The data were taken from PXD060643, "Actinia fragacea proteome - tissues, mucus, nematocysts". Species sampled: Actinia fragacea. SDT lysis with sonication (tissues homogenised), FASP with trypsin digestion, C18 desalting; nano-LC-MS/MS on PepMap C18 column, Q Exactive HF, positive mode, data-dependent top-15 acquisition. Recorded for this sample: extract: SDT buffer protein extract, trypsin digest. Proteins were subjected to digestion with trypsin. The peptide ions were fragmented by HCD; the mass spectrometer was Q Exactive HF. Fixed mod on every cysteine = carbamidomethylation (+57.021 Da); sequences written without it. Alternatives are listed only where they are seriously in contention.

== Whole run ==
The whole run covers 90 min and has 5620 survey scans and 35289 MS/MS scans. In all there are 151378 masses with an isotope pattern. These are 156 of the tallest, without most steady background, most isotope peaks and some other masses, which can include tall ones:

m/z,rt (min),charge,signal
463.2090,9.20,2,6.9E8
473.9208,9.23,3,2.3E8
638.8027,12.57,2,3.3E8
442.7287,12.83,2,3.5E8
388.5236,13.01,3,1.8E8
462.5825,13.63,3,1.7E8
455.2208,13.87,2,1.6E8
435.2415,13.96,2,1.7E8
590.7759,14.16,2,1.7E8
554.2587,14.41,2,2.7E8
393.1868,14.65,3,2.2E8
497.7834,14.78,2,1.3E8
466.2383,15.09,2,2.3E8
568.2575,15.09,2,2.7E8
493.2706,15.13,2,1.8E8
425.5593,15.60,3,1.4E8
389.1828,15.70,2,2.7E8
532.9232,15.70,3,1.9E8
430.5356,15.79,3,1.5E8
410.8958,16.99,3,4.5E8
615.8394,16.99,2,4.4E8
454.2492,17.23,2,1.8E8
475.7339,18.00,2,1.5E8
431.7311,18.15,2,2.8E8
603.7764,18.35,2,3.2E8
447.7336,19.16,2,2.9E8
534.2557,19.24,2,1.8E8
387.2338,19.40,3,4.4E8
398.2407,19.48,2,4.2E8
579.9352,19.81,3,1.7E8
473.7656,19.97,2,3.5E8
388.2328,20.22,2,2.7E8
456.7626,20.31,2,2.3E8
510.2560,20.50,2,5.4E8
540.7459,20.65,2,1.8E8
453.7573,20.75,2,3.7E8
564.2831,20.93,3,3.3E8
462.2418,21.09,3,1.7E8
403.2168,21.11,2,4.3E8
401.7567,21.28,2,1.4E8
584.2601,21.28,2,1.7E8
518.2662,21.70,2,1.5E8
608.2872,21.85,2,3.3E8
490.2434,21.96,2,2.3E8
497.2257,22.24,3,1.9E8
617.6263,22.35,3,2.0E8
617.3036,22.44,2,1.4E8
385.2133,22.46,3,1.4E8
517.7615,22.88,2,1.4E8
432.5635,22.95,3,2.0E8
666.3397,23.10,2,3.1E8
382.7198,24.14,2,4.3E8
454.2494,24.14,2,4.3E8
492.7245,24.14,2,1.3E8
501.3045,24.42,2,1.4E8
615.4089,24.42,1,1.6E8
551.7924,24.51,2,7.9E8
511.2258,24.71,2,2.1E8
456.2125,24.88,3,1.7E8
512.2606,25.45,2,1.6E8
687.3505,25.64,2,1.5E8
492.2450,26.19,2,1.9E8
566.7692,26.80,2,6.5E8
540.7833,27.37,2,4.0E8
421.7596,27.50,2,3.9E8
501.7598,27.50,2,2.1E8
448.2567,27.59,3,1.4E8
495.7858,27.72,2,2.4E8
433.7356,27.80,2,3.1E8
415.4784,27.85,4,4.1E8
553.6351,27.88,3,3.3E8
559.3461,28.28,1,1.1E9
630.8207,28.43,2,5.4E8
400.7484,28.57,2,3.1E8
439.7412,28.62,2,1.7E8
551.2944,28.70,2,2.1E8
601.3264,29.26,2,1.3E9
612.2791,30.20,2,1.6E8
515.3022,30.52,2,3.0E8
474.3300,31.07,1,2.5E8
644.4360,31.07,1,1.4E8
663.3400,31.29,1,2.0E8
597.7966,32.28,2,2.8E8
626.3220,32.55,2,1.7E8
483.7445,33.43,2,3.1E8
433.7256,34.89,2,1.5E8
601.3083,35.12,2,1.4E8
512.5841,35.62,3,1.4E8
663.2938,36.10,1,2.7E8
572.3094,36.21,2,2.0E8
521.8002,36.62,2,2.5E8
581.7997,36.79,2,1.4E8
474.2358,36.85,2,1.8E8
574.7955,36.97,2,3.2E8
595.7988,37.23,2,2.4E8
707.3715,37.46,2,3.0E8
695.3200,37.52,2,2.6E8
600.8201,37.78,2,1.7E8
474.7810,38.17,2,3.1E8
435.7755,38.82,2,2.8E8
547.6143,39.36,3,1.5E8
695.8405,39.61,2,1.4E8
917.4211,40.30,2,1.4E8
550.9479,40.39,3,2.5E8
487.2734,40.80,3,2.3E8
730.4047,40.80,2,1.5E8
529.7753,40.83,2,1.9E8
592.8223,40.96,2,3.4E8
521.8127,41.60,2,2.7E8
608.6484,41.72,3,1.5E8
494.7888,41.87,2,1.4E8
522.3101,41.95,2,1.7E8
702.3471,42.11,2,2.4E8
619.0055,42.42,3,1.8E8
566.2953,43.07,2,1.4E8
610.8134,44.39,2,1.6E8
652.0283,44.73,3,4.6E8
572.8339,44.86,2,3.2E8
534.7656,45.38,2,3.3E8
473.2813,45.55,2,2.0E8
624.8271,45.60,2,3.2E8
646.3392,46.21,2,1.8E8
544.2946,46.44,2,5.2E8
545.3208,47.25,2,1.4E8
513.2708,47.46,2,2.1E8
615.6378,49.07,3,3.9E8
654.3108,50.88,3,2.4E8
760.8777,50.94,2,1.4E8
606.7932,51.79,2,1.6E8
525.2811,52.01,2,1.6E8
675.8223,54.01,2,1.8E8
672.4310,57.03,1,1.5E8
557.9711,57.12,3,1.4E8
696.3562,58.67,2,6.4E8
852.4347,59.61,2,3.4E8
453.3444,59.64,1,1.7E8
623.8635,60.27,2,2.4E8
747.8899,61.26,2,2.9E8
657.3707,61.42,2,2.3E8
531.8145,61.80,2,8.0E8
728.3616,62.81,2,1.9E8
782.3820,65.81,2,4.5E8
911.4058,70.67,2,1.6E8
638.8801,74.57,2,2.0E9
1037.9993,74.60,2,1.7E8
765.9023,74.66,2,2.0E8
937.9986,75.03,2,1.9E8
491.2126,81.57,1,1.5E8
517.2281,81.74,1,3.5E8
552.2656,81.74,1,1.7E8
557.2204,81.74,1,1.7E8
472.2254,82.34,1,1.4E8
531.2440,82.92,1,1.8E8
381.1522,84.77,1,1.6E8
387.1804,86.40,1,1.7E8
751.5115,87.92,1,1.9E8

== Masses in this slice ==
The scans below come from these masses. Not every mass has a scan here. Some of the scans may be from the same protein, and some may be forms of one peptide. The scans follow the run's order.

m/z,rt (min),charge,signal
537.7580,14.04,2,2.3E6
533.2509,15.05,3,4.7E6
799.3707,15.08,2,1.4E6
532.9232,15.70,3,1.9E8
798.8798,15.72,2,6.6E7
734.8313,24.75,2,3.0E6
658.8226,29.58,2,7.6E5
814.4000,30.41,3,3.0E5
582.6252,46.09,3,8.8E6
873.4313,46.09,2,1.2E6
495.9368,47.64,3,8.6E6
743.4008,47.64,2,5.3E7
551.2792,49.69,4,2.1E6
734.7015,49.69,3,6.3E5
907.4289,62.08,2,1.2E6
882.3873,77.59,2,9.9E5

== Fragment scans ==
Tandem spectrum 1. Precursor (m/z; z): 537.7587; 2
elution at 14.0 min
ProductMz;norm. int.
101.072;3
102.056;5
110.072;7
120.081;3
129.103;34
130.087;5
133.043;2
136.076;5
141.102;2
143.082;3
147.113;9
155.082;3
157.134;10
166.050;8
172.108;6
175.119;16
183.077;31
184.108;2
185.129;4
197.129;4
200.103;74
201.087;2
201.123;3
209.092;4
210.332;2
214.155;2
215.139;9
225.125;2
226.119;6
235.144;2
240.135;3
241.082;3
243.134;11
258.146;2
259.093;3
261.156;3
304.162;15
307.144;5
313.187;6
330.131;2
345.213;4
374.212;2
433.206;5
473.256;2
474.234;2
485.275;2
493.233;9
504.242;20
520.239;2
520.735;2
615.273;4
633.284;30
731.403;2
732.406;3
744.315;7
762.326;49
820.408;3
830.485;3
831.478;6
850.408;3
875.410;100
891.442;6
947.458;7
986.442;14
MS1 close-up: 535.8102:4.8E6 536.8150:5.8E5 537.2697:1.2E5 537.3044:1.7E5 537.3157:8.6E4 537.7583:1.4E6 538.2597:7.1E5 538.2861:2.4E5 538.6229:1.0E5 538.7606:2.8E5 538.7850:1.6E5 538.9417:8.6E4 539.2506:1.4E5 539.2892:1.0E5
Likeliest peptide: AQLEEAEER (prob. 0.99)
Source protein: Tropomyosin-like (LOC116303629, A0A6P8IPS3, Actinia tenebrosa)
Fragment assignments:
101.072,immonium Q
102.056,immonium E
172.108,a2
175.119,y1
183.077,b2-NH3
200.103,b2
201.087,internal EA
215.139,internal LE-CO
225.125,internal LE-H2O
241.082,internal EE-H2O
243.134,internal LE
259.093,internal EE
304.162,y2
313.187,b3
330.131,internal EEA
433.206,y3
493.233,y8-H2O++
504.242,y4
615.273,y5-H2O
633.284,y5
744.315,y6-H2O
762.326,y6
875.410,y7
986.442,y8-NH3

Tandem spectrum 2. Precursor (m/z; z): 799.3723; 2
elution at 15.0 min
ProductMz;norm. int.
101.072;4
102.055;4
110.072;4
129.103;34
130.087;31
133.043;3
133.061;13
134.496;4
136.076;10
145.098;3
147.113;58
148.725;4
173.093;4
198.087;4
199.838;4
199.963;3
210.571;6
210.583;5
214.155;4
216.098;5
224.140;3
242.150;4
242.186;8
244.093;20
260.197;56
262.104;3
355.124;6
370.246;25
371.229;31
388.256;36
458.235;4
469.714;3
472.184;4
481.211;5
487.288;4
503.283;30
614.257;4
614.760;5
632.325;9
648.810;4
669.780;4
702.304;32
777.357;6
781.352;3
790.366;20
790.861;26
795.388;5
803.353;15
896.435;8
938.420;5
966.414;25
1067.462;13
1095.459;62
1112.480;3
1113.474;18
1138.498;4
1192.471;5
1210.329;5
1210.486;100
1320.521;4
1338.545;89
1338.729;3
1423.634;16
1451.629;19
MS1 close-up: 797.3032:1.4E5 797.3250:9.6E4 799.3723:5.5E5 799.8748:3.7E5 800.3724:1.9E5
Likeliest peptide: ATEREDTYEN(deam)QIK (prob. 0.99)
Source protein: Tropomyosin-like (LOC116303629, A0A6P8IPS3, Actinia tenebrosa)
Fragment assignments:
101.072,immonium Q
102.055,immonium E
129.103,y1-H2O
130.087,y1-NH3
136.076,immonium Y
145.098,a2
147.113,y1
173.093,b2
214.155,internal QI-CO
216.098,internal N(deam)Q-CO
242.150,internal QI
242.186,y2-H2O
244.093,internal N(deam)Q
260.197,y2
370.246,y3-H2O
371.229,y3-NH3
388.256,y3
458.235,b4
503.283,y4
632.325,y5
648.810,y10++
669.780,b11++
702.304,b6
790.366,precursor-H2O++
790.861,precursor-NH3++
795.388,y6
803.353,b7
896.435,y7
938.420,a8
966.414,b8
1067.462,a9
1095.459,b9
1192.471,b10-H2O
1210.486,b10
1338.545,b11
1423.634,a12
1451.629,b12

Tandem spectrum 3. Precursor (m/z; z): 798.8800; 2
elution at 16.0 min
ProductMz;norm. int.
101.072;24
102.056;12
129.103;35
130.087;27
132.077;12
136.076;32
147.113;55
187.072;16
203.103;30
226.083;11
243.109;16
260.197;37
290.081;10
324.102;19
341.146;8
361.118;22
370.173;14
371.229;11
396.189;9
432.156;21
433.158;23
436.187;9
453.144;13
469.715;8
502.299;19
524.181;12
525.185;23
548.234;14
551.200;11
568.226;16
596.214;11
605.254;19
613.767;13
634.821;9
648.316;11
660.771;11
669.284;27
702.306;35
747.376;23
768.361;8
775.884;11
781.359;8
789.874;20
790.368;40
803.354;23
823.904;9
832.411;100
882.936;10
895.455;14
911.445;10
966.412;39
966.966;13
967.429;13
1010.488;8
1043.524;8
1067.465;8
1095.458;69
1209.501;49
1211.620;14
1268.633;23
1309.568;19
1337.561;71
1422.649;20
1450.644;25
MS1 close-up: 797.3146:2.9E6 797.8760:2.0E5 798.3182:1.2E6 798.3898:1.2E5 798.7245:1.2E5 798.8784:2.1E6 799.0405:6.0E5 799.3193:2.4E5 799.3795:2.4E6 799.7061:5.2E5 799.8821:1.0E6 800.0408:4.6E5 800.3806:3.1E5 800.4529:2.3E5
Relative to scan 2, this peptide measures about 0.98 Da lighter. The peaks in common include scan 2's b6, b7, b8, b9, y1 and y2. Moved by the same mass, divided by the ion's charge: scan 2's b10 to 1209.501, b11 to 1337.561, b11++ to 669.284, b12 to 1450.644, y4 to 502.299.
Likeliest peptide: ATEREDTYENQIK (prob. 0.99)
Source protein: Tropomyosin-like (LOC116303629, A0A6P8IPS3, Actinia tenebrosa)
Fragment assignments:
101.072,immonium Q
102.056,immonium E
129.103,y1-H2O
130.087,y1-NH3
136.076,immonium Y
147.113,y1
243.109,internal NQ
260.197,y2
371.229,y3-NH3
502.299,y4
548.234,b9++
605.254,b10++
648.316,y10++
660.771,b11-NH3++
669.284,b11++
702.306,b6
789.874,precursor-H2O++
790.368,precursor-NH3++
803.354,b7
895.455,y7
966.412,b8
1010.488,y8
1067.465,a9
1095.458,b9
1209.501,b10
1309.568,a11
1337.561,b11
1422.649,a12
1450.644,b12

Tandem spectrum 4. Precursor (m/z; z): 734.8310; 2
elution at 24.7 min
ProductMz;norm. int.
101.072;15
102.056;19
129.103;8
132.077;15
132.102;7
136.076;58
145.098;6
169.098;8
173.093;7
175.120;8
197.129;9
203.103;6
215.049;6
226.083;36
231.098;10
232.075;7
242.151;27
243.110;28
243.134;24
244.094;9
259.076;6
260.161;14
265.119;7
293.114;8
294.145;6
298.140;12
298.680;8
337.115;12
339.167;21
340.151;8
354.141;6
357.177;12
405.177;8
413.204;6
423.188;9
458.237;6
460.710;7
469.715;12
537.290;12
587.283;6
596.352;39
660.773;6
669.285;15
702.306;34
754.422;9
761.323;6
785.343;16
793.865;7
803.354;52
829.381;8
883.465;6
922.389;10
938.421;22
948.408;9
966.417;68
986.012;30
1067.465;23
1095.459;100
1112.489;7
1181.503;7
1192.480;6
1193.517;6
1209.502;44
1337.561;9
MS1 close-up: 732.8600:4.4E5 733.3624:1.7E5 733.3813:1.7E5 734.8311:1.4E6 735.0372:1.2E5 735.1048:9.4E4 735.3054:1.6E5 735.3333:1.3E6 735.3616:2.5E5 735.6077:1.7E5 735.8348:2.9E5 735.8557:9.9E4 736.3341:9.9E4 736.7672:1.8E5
Against scan 3, the neutral mass is about 128.10 Da lighter. Shared peaks include that scan's b6, b7, b8, b9, b10, b11 and b11++. Shifted by that mass: that scan's y2 to 132.102 (y1 here).
Likeliest peptide: ATEREDTYENQI (prob. 0.99)
Source protein: Tropomyosin-like (LOC116303629, A0A6P8IPS3, Actinia tenebrosa)
Fragment assignments:
101.072,immonium Q
102.056,immonium E
132.102,y1
136.076,immonium Y
145.098,a2
173.093,b2
203.103,internal TE-CO
226.083,internal EN-H2O
231.098,internal TE
242.151,y2-H2O
243.110,internal NQ
243.134,y2-NH3
244.094,internal EN
260.161,y2
265.119,internal TY
293.114,internal YE
357.177,y3-NH3
458.237,b4
587.283,b5
660.773,b11-NH3++
669.285,b11++
702.306,b6
785.343,b7-H2O
803.354,b7
938.421,a8
948.408,b8-H2O
966.417,b8
1067.465,a9
1095.459,b9
1181.503,a10
1192.480,b10-NH3
1209.502,b10
1337.561,b11

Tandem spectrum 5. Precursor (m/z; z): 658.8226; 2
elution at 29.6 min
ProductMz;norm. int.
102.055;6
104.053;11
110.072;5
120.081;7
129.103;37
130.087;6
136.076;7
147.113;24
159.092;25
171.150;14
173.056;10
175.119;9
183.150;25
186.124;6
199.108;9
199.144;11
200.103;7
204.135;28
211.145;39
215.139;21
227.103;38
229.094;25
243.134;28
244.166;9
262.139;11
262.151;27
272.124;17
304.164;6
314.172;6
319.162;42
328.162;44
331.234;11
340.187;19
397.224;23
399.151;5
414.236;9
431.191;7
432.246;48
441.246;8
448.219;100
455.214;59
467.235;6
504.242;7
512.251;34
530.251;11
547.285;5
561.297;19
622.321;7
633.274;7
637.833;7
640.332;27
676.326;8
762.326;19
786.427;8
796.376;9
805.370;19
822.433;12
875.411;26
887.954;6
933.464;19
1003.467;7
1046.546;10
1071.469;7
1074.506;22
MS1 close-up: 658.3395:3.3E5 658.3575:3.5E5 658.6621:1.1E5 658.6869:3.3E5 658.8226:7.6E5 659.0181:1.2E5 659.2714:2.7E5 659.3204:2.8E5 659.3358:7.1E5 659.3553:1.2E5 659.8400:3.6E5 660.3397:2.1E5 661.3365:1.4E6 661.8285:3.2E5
Relative to scan 1, this peptide measures about 242.13 Da heavier. The peaks in common include that scan's y1, y2, y4, y6 and y7.
Likeliest peptide: LEAQLEEAEER (prob. 0.90)
Source protein: Tropomyosin-like (LOC116303629, A0A6P8IPS3, Actinia tenebrosa)
Fragment assignments:
102.055,immonium E
175.119,y1
215.139,a2
243.134,b2
304.164,y2
314.172,b3
504.242,y4
762.326,y6
796.376,b7-NH3
875.411,y7
1003.467,y8
1074.506,y9

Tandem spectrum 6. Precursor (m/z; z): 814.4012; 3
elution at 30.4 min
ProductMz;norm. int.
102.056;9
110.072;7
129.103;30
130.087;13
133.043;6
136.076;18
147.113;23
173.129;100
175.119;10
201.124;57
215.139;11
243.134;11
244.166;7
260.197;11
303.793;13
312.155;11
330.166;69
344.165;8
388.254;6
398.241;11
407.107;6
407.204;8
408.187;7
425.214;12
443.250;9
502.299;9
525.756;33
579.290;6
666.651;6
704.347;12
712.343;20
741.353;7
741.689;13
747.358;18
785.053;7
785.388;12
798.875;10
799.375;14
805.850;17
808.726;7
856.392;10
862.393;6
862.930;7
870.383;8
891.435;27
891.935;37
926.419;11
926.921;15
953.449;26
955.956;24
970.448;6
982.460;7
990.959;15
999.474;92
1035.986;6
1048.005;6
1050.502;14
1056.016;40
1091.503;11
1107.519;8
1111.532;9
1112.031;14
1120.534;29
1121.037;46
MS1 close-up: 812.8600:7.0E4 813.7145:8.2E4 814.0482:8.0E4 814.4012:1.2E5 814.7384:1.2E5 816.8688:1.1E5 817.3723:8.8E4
Likeliest peptide: SLEISEGKATEREDTYENQIK as its M+1 isotope (prob. 0.99)
Source protein: Tropomyosin-like (LOC116303629, A0A6P8IPS3, Actinia tenebrosa)
Fragment assignments:
102.056,immonium E
129.103,y1-H2O
130.087,y1-NH3
136.076,immonium Y
147.113,y1
173.129,a2
201.124,b2
215.139,internal LE-CO
243.134,internal LE
260.197,y2
312.155,b3-H2O
330.166,b3
388.254,y3
443.250,b4
502.299,y4
704.347,y18+++
747.358,y19+++
785.053,y20+++
785.388,y20+++ iso1
798.875,y13++
799.375,y13++ iso1
862.930,y14++
891.435,y15++
891.935,y15++ iso1
955.956,y16++
990.959,y17-NH3++
999.474,y17++
1056.016,y18++
1111.532,y19-H2O++
1112.031,y19-NH3++
1120.534,y19++
1121.037,y19++ iso1

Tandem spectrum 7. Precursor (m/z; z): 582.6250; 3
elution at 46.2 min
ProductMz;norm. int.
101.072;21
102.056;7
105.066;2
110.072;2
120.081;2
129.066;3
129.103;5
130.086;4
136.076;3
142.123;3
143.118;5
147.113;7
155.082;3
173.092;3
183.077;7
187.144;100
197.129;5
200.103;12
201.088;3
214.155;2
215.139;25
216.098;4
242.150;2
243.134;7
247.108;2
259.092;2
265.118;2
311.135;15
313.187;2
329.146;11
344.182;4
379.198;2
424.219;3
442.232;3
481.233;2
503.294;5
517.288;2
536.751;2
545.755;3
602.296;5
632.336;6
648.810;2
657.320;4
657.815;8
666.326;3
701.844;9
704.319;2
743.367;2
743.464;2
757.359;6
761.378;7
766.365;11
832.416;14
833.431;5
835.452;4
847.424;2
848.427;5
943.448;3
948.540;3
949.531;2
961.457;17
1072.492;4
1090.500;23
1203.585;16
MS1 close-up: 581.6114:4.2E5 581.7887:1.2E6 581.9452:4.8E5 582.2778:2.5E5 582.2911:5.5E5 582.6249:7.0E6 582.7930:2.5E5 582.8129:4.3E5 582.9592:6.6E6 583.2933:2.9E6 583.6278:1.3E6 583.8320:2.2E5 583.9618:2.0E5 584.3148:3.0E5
Likeliest peptide: TLEAQLEEAEERAEK (prob. 0.99)
Source protein: Tropomyosin-like (LOC116303629, A0A6P8IPS3, Actinia tenebrosa)
Fragment assignments:
101.072,immonium Q
102.056,immonium E
129.103,y1-H2O
130.086,y1-NH3
147.113,y1
173.092,internal EA-CO
183.077,internal EA-H2O
187.144,a2
197.129,b2-H2O
200.103,internal AQ
201.088,internal EA
214.155,internal QL-CO
215.139,b2
242.150,internal QL
243.134,internal LE
259.092,internal EE
311.135,internal EAQ-H2O
313.187,internal AQL
329.146,internal EAQ
344.182,b3
442.232,internal LEAQ
481.233,y8++
503.294,y4
536.751,y9-H2O++
545.755,y9++
602.296,y10++
632.336,y5
657.320,y11-H2O++
657.815,y11-NH3++
666.326,y11++
701.844,y12++
743.367,y6-H2O
757.359,y13-H2O++
761.378,y6
766.365,y13++
832.416,y7
943.448,y8-H2O
961.457,y8
1072.492,y9-H2O
1090.500,y9
1203.585,y10

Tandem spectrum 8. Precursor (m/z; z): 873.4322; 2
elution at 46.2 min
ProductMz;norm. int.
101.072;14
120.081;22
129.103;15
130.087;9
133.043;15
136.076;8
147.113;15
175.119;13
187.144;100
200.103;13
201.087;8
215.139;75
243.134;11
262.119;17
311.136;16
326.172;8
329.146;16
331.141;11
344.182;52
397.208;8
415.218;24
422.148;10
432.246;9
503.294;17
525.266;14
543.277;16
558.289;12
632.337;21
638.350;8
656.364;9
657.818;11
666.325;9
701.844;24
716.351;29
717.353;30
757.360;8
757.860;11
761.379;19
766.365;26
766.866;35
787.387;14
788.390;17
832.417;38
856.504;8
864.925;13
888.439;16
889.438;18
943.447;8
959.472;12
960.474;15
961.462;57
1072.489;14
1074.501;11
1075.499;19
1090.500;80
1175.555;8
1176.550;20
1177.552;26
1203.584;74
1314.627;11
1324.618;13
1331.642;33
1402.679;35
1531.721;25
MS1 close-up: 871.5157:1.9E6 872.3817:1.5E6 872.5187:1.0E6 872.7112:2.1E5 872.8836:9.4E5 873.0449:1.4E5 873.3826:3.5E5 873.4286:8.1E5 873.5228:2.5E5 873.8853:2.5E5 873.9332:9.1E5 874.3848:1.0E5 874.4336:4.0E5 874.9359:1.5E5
Same neutral mass as scan 7, at another charge and at about the same time. Shared peaks include scan 7's y6, y7, y8, y9, y10, y11++, y12++ and y13++.
Likeliest peptide: TLEAQLEEAEERAEK (prob. 0.99)
Source protein: Tropomyosin-like (LOC116303629, A0A6P8IPS3, Actinia tenebrosa)
Fragment assignments:
101.072,immonium Q
129.103,y1-H2O
130.087,y1-NH3
147.113,y1
187.144,a2
200.103,internal AQ
201.087,internal EA
215.139,b2
243.134,internal LE
311.136,internal EAQ-H2O
326.172,b3-H2O
329.146,internal EAQ
344.182,b3
397.208,b4-H2O
415.218,b4
503.294,y4
525.266,b5-H2O
543.277,b5
632.337,y5
638.350,b6-H2O
656.364,b6
657.818,y11-NH3++
666.325,y11++
701.844,y12++
757.360,y13-H2O++
757.860,y13-H2O++ iso1
761.379,y6
766.365,y13++
766.866,y13++ iso1
832.417,y7
864.925,precursor-NH3++
943.447,y8-H2O
961.462,y8
1072.489,y9-H2O
1090.500,y9
1203.584,y10
1314.627,y11-NH3
1331.642,y11
1402.679,y12
1531.721,y13

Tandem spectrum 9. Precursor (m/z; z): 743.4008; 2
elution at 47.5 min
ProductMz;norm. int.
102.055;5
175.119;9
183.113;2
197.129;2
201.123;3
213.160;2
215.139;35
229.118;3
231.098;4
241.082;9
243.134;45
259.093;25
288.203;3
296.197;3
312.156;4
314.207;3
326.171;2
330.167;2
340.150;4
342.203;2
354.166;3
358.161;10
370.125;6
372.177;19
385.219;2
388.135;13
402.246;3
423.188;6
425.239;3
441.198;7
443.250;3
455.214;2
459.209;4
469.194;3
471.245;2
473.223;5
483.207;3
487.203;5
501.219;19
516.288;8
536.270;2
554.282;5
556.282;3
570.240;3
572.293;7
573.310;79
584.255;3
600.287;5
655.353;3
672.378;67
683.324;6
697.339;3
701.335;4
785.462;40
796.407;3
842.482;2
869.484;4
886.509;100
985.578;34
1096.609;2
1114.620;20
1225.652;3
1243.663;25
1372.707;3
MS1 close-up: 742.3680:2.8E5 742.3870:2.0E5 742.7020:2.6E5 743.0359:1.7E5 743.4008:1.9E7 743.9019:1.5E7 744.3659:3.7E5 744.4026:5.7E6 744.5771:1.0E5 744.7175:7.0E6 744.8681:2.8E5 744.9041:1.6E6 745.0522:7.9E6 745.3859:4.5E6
Likeliest peptide: LEEEVTLVGNNLR (prob. 0.99)
Source protein: Tropomyosin-like (LOC116303629, A0A6P8IPS3, Actinia tenebrosa)
Fragment assignments:
102.055,immonium E
175.119,y1
183.113,internal VT-H2O
201.123,internal VT
213.160,internal LV
215.139,a2
229.118,internal EV
231.098,internal EE-CO
241.082,internal EE-H2O
243.134,b2
259.093,internal EE
288.203,y2
296.197,internal VTL-H2O
312.156,internal EVT-H2O
314.207,internal VTL
330.167,internal EVT
340.150,internal EEV-H2O
354.166,b3-H2O
358.161,internal EEV
370.125,internal EEE-H2O
372.177,b3
385.219,y3-NH3
388.135,internal EEE
402.246,y3
443.250,internal EVTL
459.209,internal EEVT
473.223,a4
483.207,b4-H2O
487.203,internal EEEV
501.219,b4
516.288,y4
556.282,y5-NH3
572.293,a5
573.310,y5
600.287,b5
655.353,y6-NH3
672.378,y6
683.324,b6-H2O
701.335,b6
785.462,y7
796.407,b7-H2O
869.484,y8-NH3
886.509,y8
985.578,y9
1096.609,y10-H2O
1114.620,y10
1225.652,y11-H2O
1243.663,y11
1372.707,y12

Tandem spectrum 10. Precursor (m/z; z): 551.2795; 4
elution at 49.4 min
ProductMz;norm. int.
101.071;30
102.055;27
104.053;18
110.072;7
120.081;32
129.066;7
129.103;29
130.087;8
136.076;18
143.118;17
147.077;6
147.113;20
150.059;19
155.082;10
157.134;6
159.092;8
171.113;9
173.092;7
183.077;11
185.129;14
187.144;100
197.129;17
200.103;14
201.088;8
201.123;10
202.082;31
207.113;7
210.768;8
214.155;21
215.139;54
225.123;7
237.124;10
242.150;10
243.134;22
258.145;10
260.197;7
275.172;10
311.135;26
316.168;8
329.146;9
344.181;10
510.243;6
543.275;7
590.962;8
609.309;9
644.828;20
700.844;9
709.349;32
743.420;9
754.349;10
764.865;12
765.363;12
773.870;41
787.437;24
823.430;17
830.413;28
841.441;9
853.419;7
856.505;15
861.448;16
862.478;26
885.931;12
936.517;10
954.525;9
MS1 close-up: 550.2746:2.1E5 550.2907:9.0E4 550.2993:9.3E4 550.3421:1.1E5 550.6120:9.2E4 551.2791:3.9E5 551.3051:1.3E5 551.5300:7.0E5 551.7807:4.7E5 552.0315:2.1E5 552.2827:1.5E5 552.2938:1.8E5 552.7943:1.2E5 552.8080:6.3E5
Against scan 7, the neutral mass is about 456.24 Da heavier. Recurring here: that scan's b2, b3 and y1. Shifted by that mass, divided by the ion's charge: that scan's y8++ to 709.349 (y12++ here), y9++ to 773.870 (y13++ here), y10++ to 830.413 (y14++ here).
Likeliest peptide: TLEAQLEEAEERAEKAEQK (prob. 0.99)
Source protein: Tropomyosin-like (LOC116303629, A0A6P8IPS3, Actinia tenebrosa)
Fragment assignments:
101.071,immonium Q
102.055,immonium E
129.103,y1-H2O
130.087,y1-NH3
147.113,y1
187.144,a2
197.129,b2-H2O
215.139,b2
258.145,y2-NH3
275.172,y2
311.135,internal EAQ-H2O
329.146,internal EAQ
344.181,b3
543.275,b5
609.309,y10++
644.828,y11++
709.349,y12++
764.865,y13-H2O++
765.363,y13-NH3++
773.870,y13++
830.413,y14++
885.931,y15-NH3++

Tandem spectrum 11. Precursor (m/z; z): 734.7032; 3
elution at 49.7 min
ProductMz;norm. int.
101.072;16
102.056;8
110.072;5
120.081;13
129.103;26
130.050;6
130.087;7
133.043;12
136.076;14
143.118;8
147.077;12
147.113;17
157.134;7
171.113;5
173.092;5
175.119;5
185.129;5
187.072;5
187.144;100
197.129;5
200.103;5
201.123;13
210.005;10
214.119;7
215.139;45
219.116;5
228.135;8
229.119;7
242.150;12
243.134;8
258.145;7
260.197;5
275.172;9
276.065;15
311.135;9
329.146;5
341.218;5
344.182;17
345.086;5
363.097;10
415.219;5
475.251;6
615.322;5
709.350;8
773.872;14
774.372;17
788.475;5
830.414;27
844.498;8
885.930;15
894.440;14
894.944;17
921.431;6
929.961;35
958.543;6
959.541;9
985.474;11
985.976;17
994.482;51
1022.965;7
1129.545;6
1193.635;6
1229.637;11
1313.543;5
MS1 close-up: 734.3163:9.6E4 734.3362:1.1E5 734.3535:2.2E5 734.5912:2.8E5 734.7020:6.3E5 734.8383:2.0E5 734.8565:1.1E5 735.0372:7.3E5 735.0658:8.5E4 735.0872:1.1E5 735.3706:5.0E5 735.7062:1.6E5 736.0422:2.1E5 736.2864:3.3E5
Same neutral mass as scan 10, in a different charge state and at about the same time. Recurring here: scan 10's b2, b3, y1, y2, y12++, y13++ and y14++.
Likeliest peptide: TLEAQLEEAEERAEKAEQK (prob. 0.99)
Source protein: Tropomyosin-like (LOC116303629, A0A6P8IPS3, Actinia tenebrosa)
Fragment assignments:
101.072,immonium Q
102.056,immonium E
129.103,y1-H2O
130.087,y1-NH3
147.113,y1
187.144,a2
197.129,b2-H2O
200.103,internal AQ
215.139,b2
242.150,internal QL
243.134,internal LE
258.145,y2-NH3
275.172,y2
311.135,internal EAQ-H2O
329.146,internal EAQ
344.182,b3
415.219,b4
475.251,y4
709.350,y12++
773.872,y13++
774.372,y13++ iso1
830.414,y14++
885.930,y15-NH3++
894.440,y15++
894.944,y15++ iso1
929.961,y16++
985.976,y17-NH3++
994.482,y17++

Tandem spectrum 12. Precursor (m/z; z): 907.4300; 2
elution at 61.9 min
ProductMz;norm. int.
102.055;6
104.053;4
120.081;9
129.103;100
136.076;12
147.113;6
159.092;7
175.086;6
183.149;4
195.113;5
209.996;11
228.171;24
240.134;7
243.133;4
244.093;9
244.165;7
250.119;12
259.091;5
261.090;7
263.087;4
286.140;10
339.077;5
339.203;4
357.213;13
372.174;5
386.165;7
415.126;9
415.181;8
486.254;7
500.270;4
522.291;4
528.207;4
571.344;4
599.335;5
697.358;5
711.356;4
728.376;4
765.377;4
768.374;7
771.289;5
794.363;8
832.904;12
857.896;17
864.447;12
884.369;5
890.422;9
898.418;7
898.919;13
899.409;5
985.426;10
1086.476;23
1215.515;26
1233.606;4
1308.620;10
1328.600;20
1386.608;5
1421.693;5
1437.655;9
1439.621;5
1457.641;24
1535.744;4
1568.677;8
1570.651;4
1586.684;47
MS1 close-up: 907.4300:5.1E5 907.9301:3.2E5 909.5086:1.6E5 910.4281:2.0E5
Likeliest peptide: VKEELETTLNELNEM, carrying a sodium ion in place of a proton (+21.982 Da) at an undetermined site (prob. 0.90)
Source protein: Tropomyosin-like (LOC116303629, A0A6P8IPS3, Actinia tenebrosa)
Fragment assignments:
102.055,immonium E
104.053,immonium M
228.171,b2
243.133,internal EL
244.093,internal NE
259.091,internal EE
261.090,y2-H2O
339.203,b3-H2O
357.213,b3
372.174,internal EEL
486.254,b4
500.270,internal KEEL
522.291,b9++
571.344,a5
599.335,b5
711.356,b12++
728.376,b6
768.374,b13++
771.289,y6
832.904,b14++
857.896,y14++
884.369,y7
898.418,precursor-H2O++
898.919,precursor-NH3++
985.426,y8
1086.476,y9
1215.515,y10
1308.620,b11
1328.600,y11
1421.693,b12
1439.621,y12-H2O
1457.641,y12
1535.744,b13
1568.677,y13-H2O
1586.684,y13

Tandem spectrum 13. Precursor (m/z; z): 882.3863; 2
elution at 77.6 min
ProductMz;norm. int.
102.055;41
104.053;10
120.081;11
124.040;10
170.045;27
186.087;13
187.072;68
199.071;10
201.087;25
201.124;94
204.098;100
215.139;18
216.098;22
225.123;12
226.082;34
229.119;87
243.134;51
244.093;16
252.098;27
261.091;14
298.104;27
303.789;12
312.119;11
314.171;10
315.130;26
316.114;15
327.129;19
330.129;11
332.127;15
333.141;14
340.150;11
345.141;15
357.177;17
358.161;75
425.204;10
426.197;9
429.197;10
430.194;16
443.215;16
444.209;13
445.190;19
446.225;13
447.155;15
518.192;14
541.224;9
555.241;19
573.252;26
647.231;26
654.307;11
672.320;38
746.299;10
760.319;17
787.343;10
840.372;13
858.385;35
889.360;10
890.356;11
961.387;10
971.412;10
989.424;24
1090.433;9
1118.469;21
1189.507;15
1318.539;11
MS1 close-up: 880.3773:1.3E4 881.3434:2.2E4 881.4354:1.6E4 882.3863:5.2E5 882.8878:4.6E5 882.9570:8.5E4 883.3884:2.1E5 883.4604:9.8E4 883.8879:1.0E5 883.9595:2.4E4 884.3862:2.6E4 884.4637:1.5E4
Likeliest peptide: DLESQVDAMEAELENA (prob. 0.99)
Source protein: Tropomyosin-like (LOC116303629, A0A6P8IPS3, Actinia tenebrosa)
Fragment assignments:
102.055,immonium E
104.053,immonium M
186.087,y2-H2O
187.072,y2-NH3
201.087,internal EA
201.124,a2
204.098,y2
215.139,internal LE-CO
216.098,internal SQ
225.123,internal LE-H2O
226.082,internal EN-H2O
229.119,b2
243.134,internal LE
244.093,internal EN
261.091,internal ME
312.119,internal EAE-H2O
314.171,internal AEL
315.130,y3-H2O
316.114,y3-NH3
327.129,internal ESQ-H2O
330.129,internal EAE
332.127,internal AME
333.141,y3
340.150,b3-H2O
345.141,internal ESQ
357.177,internal LEN
358.161,b3
429.197,y4-NH3
430.194,internal SQVD
443.215,internal EAEL
444.209,internal ESQV
445.190,b4
446.225,y4
447.155,internal DAME
555.241,b5-H2O
573.252,b5
654.307,b6-H2O
672.320,b6
787.343,b7
840.372,b8-H2O
858.385,b8
889.360,y8-NH3
971.412,b9-H2O
989.424,b9
1118.469,b10
1189.507,b11
1318.539,b12

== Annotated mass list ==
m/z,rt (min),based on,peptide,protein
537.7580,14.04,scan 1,AQLEEAEER,Tropomyosin-like (A0A6P8IPS3)
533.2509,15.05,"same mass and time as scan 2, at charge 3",ATEREDTYEN(deam)QIK,Tropomyosin-like (A0A6P8IPS3)
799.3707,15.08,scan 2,ATEREDTYEN(deam)QIK,Tropomyosin-like (A0A6P8IPS3)
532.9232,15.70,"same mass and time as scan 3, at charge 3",ATEREDTYENQIK,Tropomyosin-like (A0A6P8IPS3)
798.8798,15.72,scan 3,ATEREDTYENQIK,Tropomyosin-like (A0A6P8IPS3)
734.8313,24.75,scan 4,ATEREDTYENQI,Tropomyosin-like (A0A6P8IPS3)
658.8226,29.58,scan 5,LEAQLEEAEER,Tropomyosin-like (A0A6P8IPS3)
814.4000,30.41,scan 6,SLEISEGKATEREDTYENQIK as its M+1 isotope,Tropomyosin-like (A0A6P8IPS3)
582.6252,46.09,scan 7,TLEAQLEEAEERAEK,Tropomyosin-like (A0A6P8IPS3)
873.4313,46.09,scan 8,TLEAQLEEAEERAEK,Tropomyosin-like (A0A6P8IPS3)
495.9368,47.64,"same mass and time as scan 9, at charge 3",LEEEVTLVGNNLR,Tropomyosin-like (A0A6P8IPS3)
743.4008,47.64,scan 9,LEEEVTLVGNNLR,Tropomyosin-like (A0A6P8IPS3)
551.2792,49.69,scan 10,TLEAQLEEAEERAEKAEQK,Tropomyosin-like (A0A6P8IPS3)
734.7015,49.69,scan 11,TLEAQLEEAEERAEKAEQK,Tropomyosin-like (A0A6P8IPS3)
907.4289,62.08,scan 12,"VKEELETTLNELNEM and a sodium ion in place of a proton (+21.982 Da), position not fixed by the fragments",Tropomyosin-like (A0A6P8IPS3)
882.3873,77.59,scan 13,DLESQVDAMEAELENA,Tropomyosin-like (A0A6P8IPS3)

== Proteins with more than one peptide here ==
- Scans 1, 2, 3, 4, 5, 6, 7, 8, 9, 10, 11, 12 and 13: 10 peptides of Tropomyosin-like (LOC116303629, A0A6P8IPS3, Actinia tenebrosa). These scans cover residues 151-203, 206-221 and 228-242 of its 242 residues.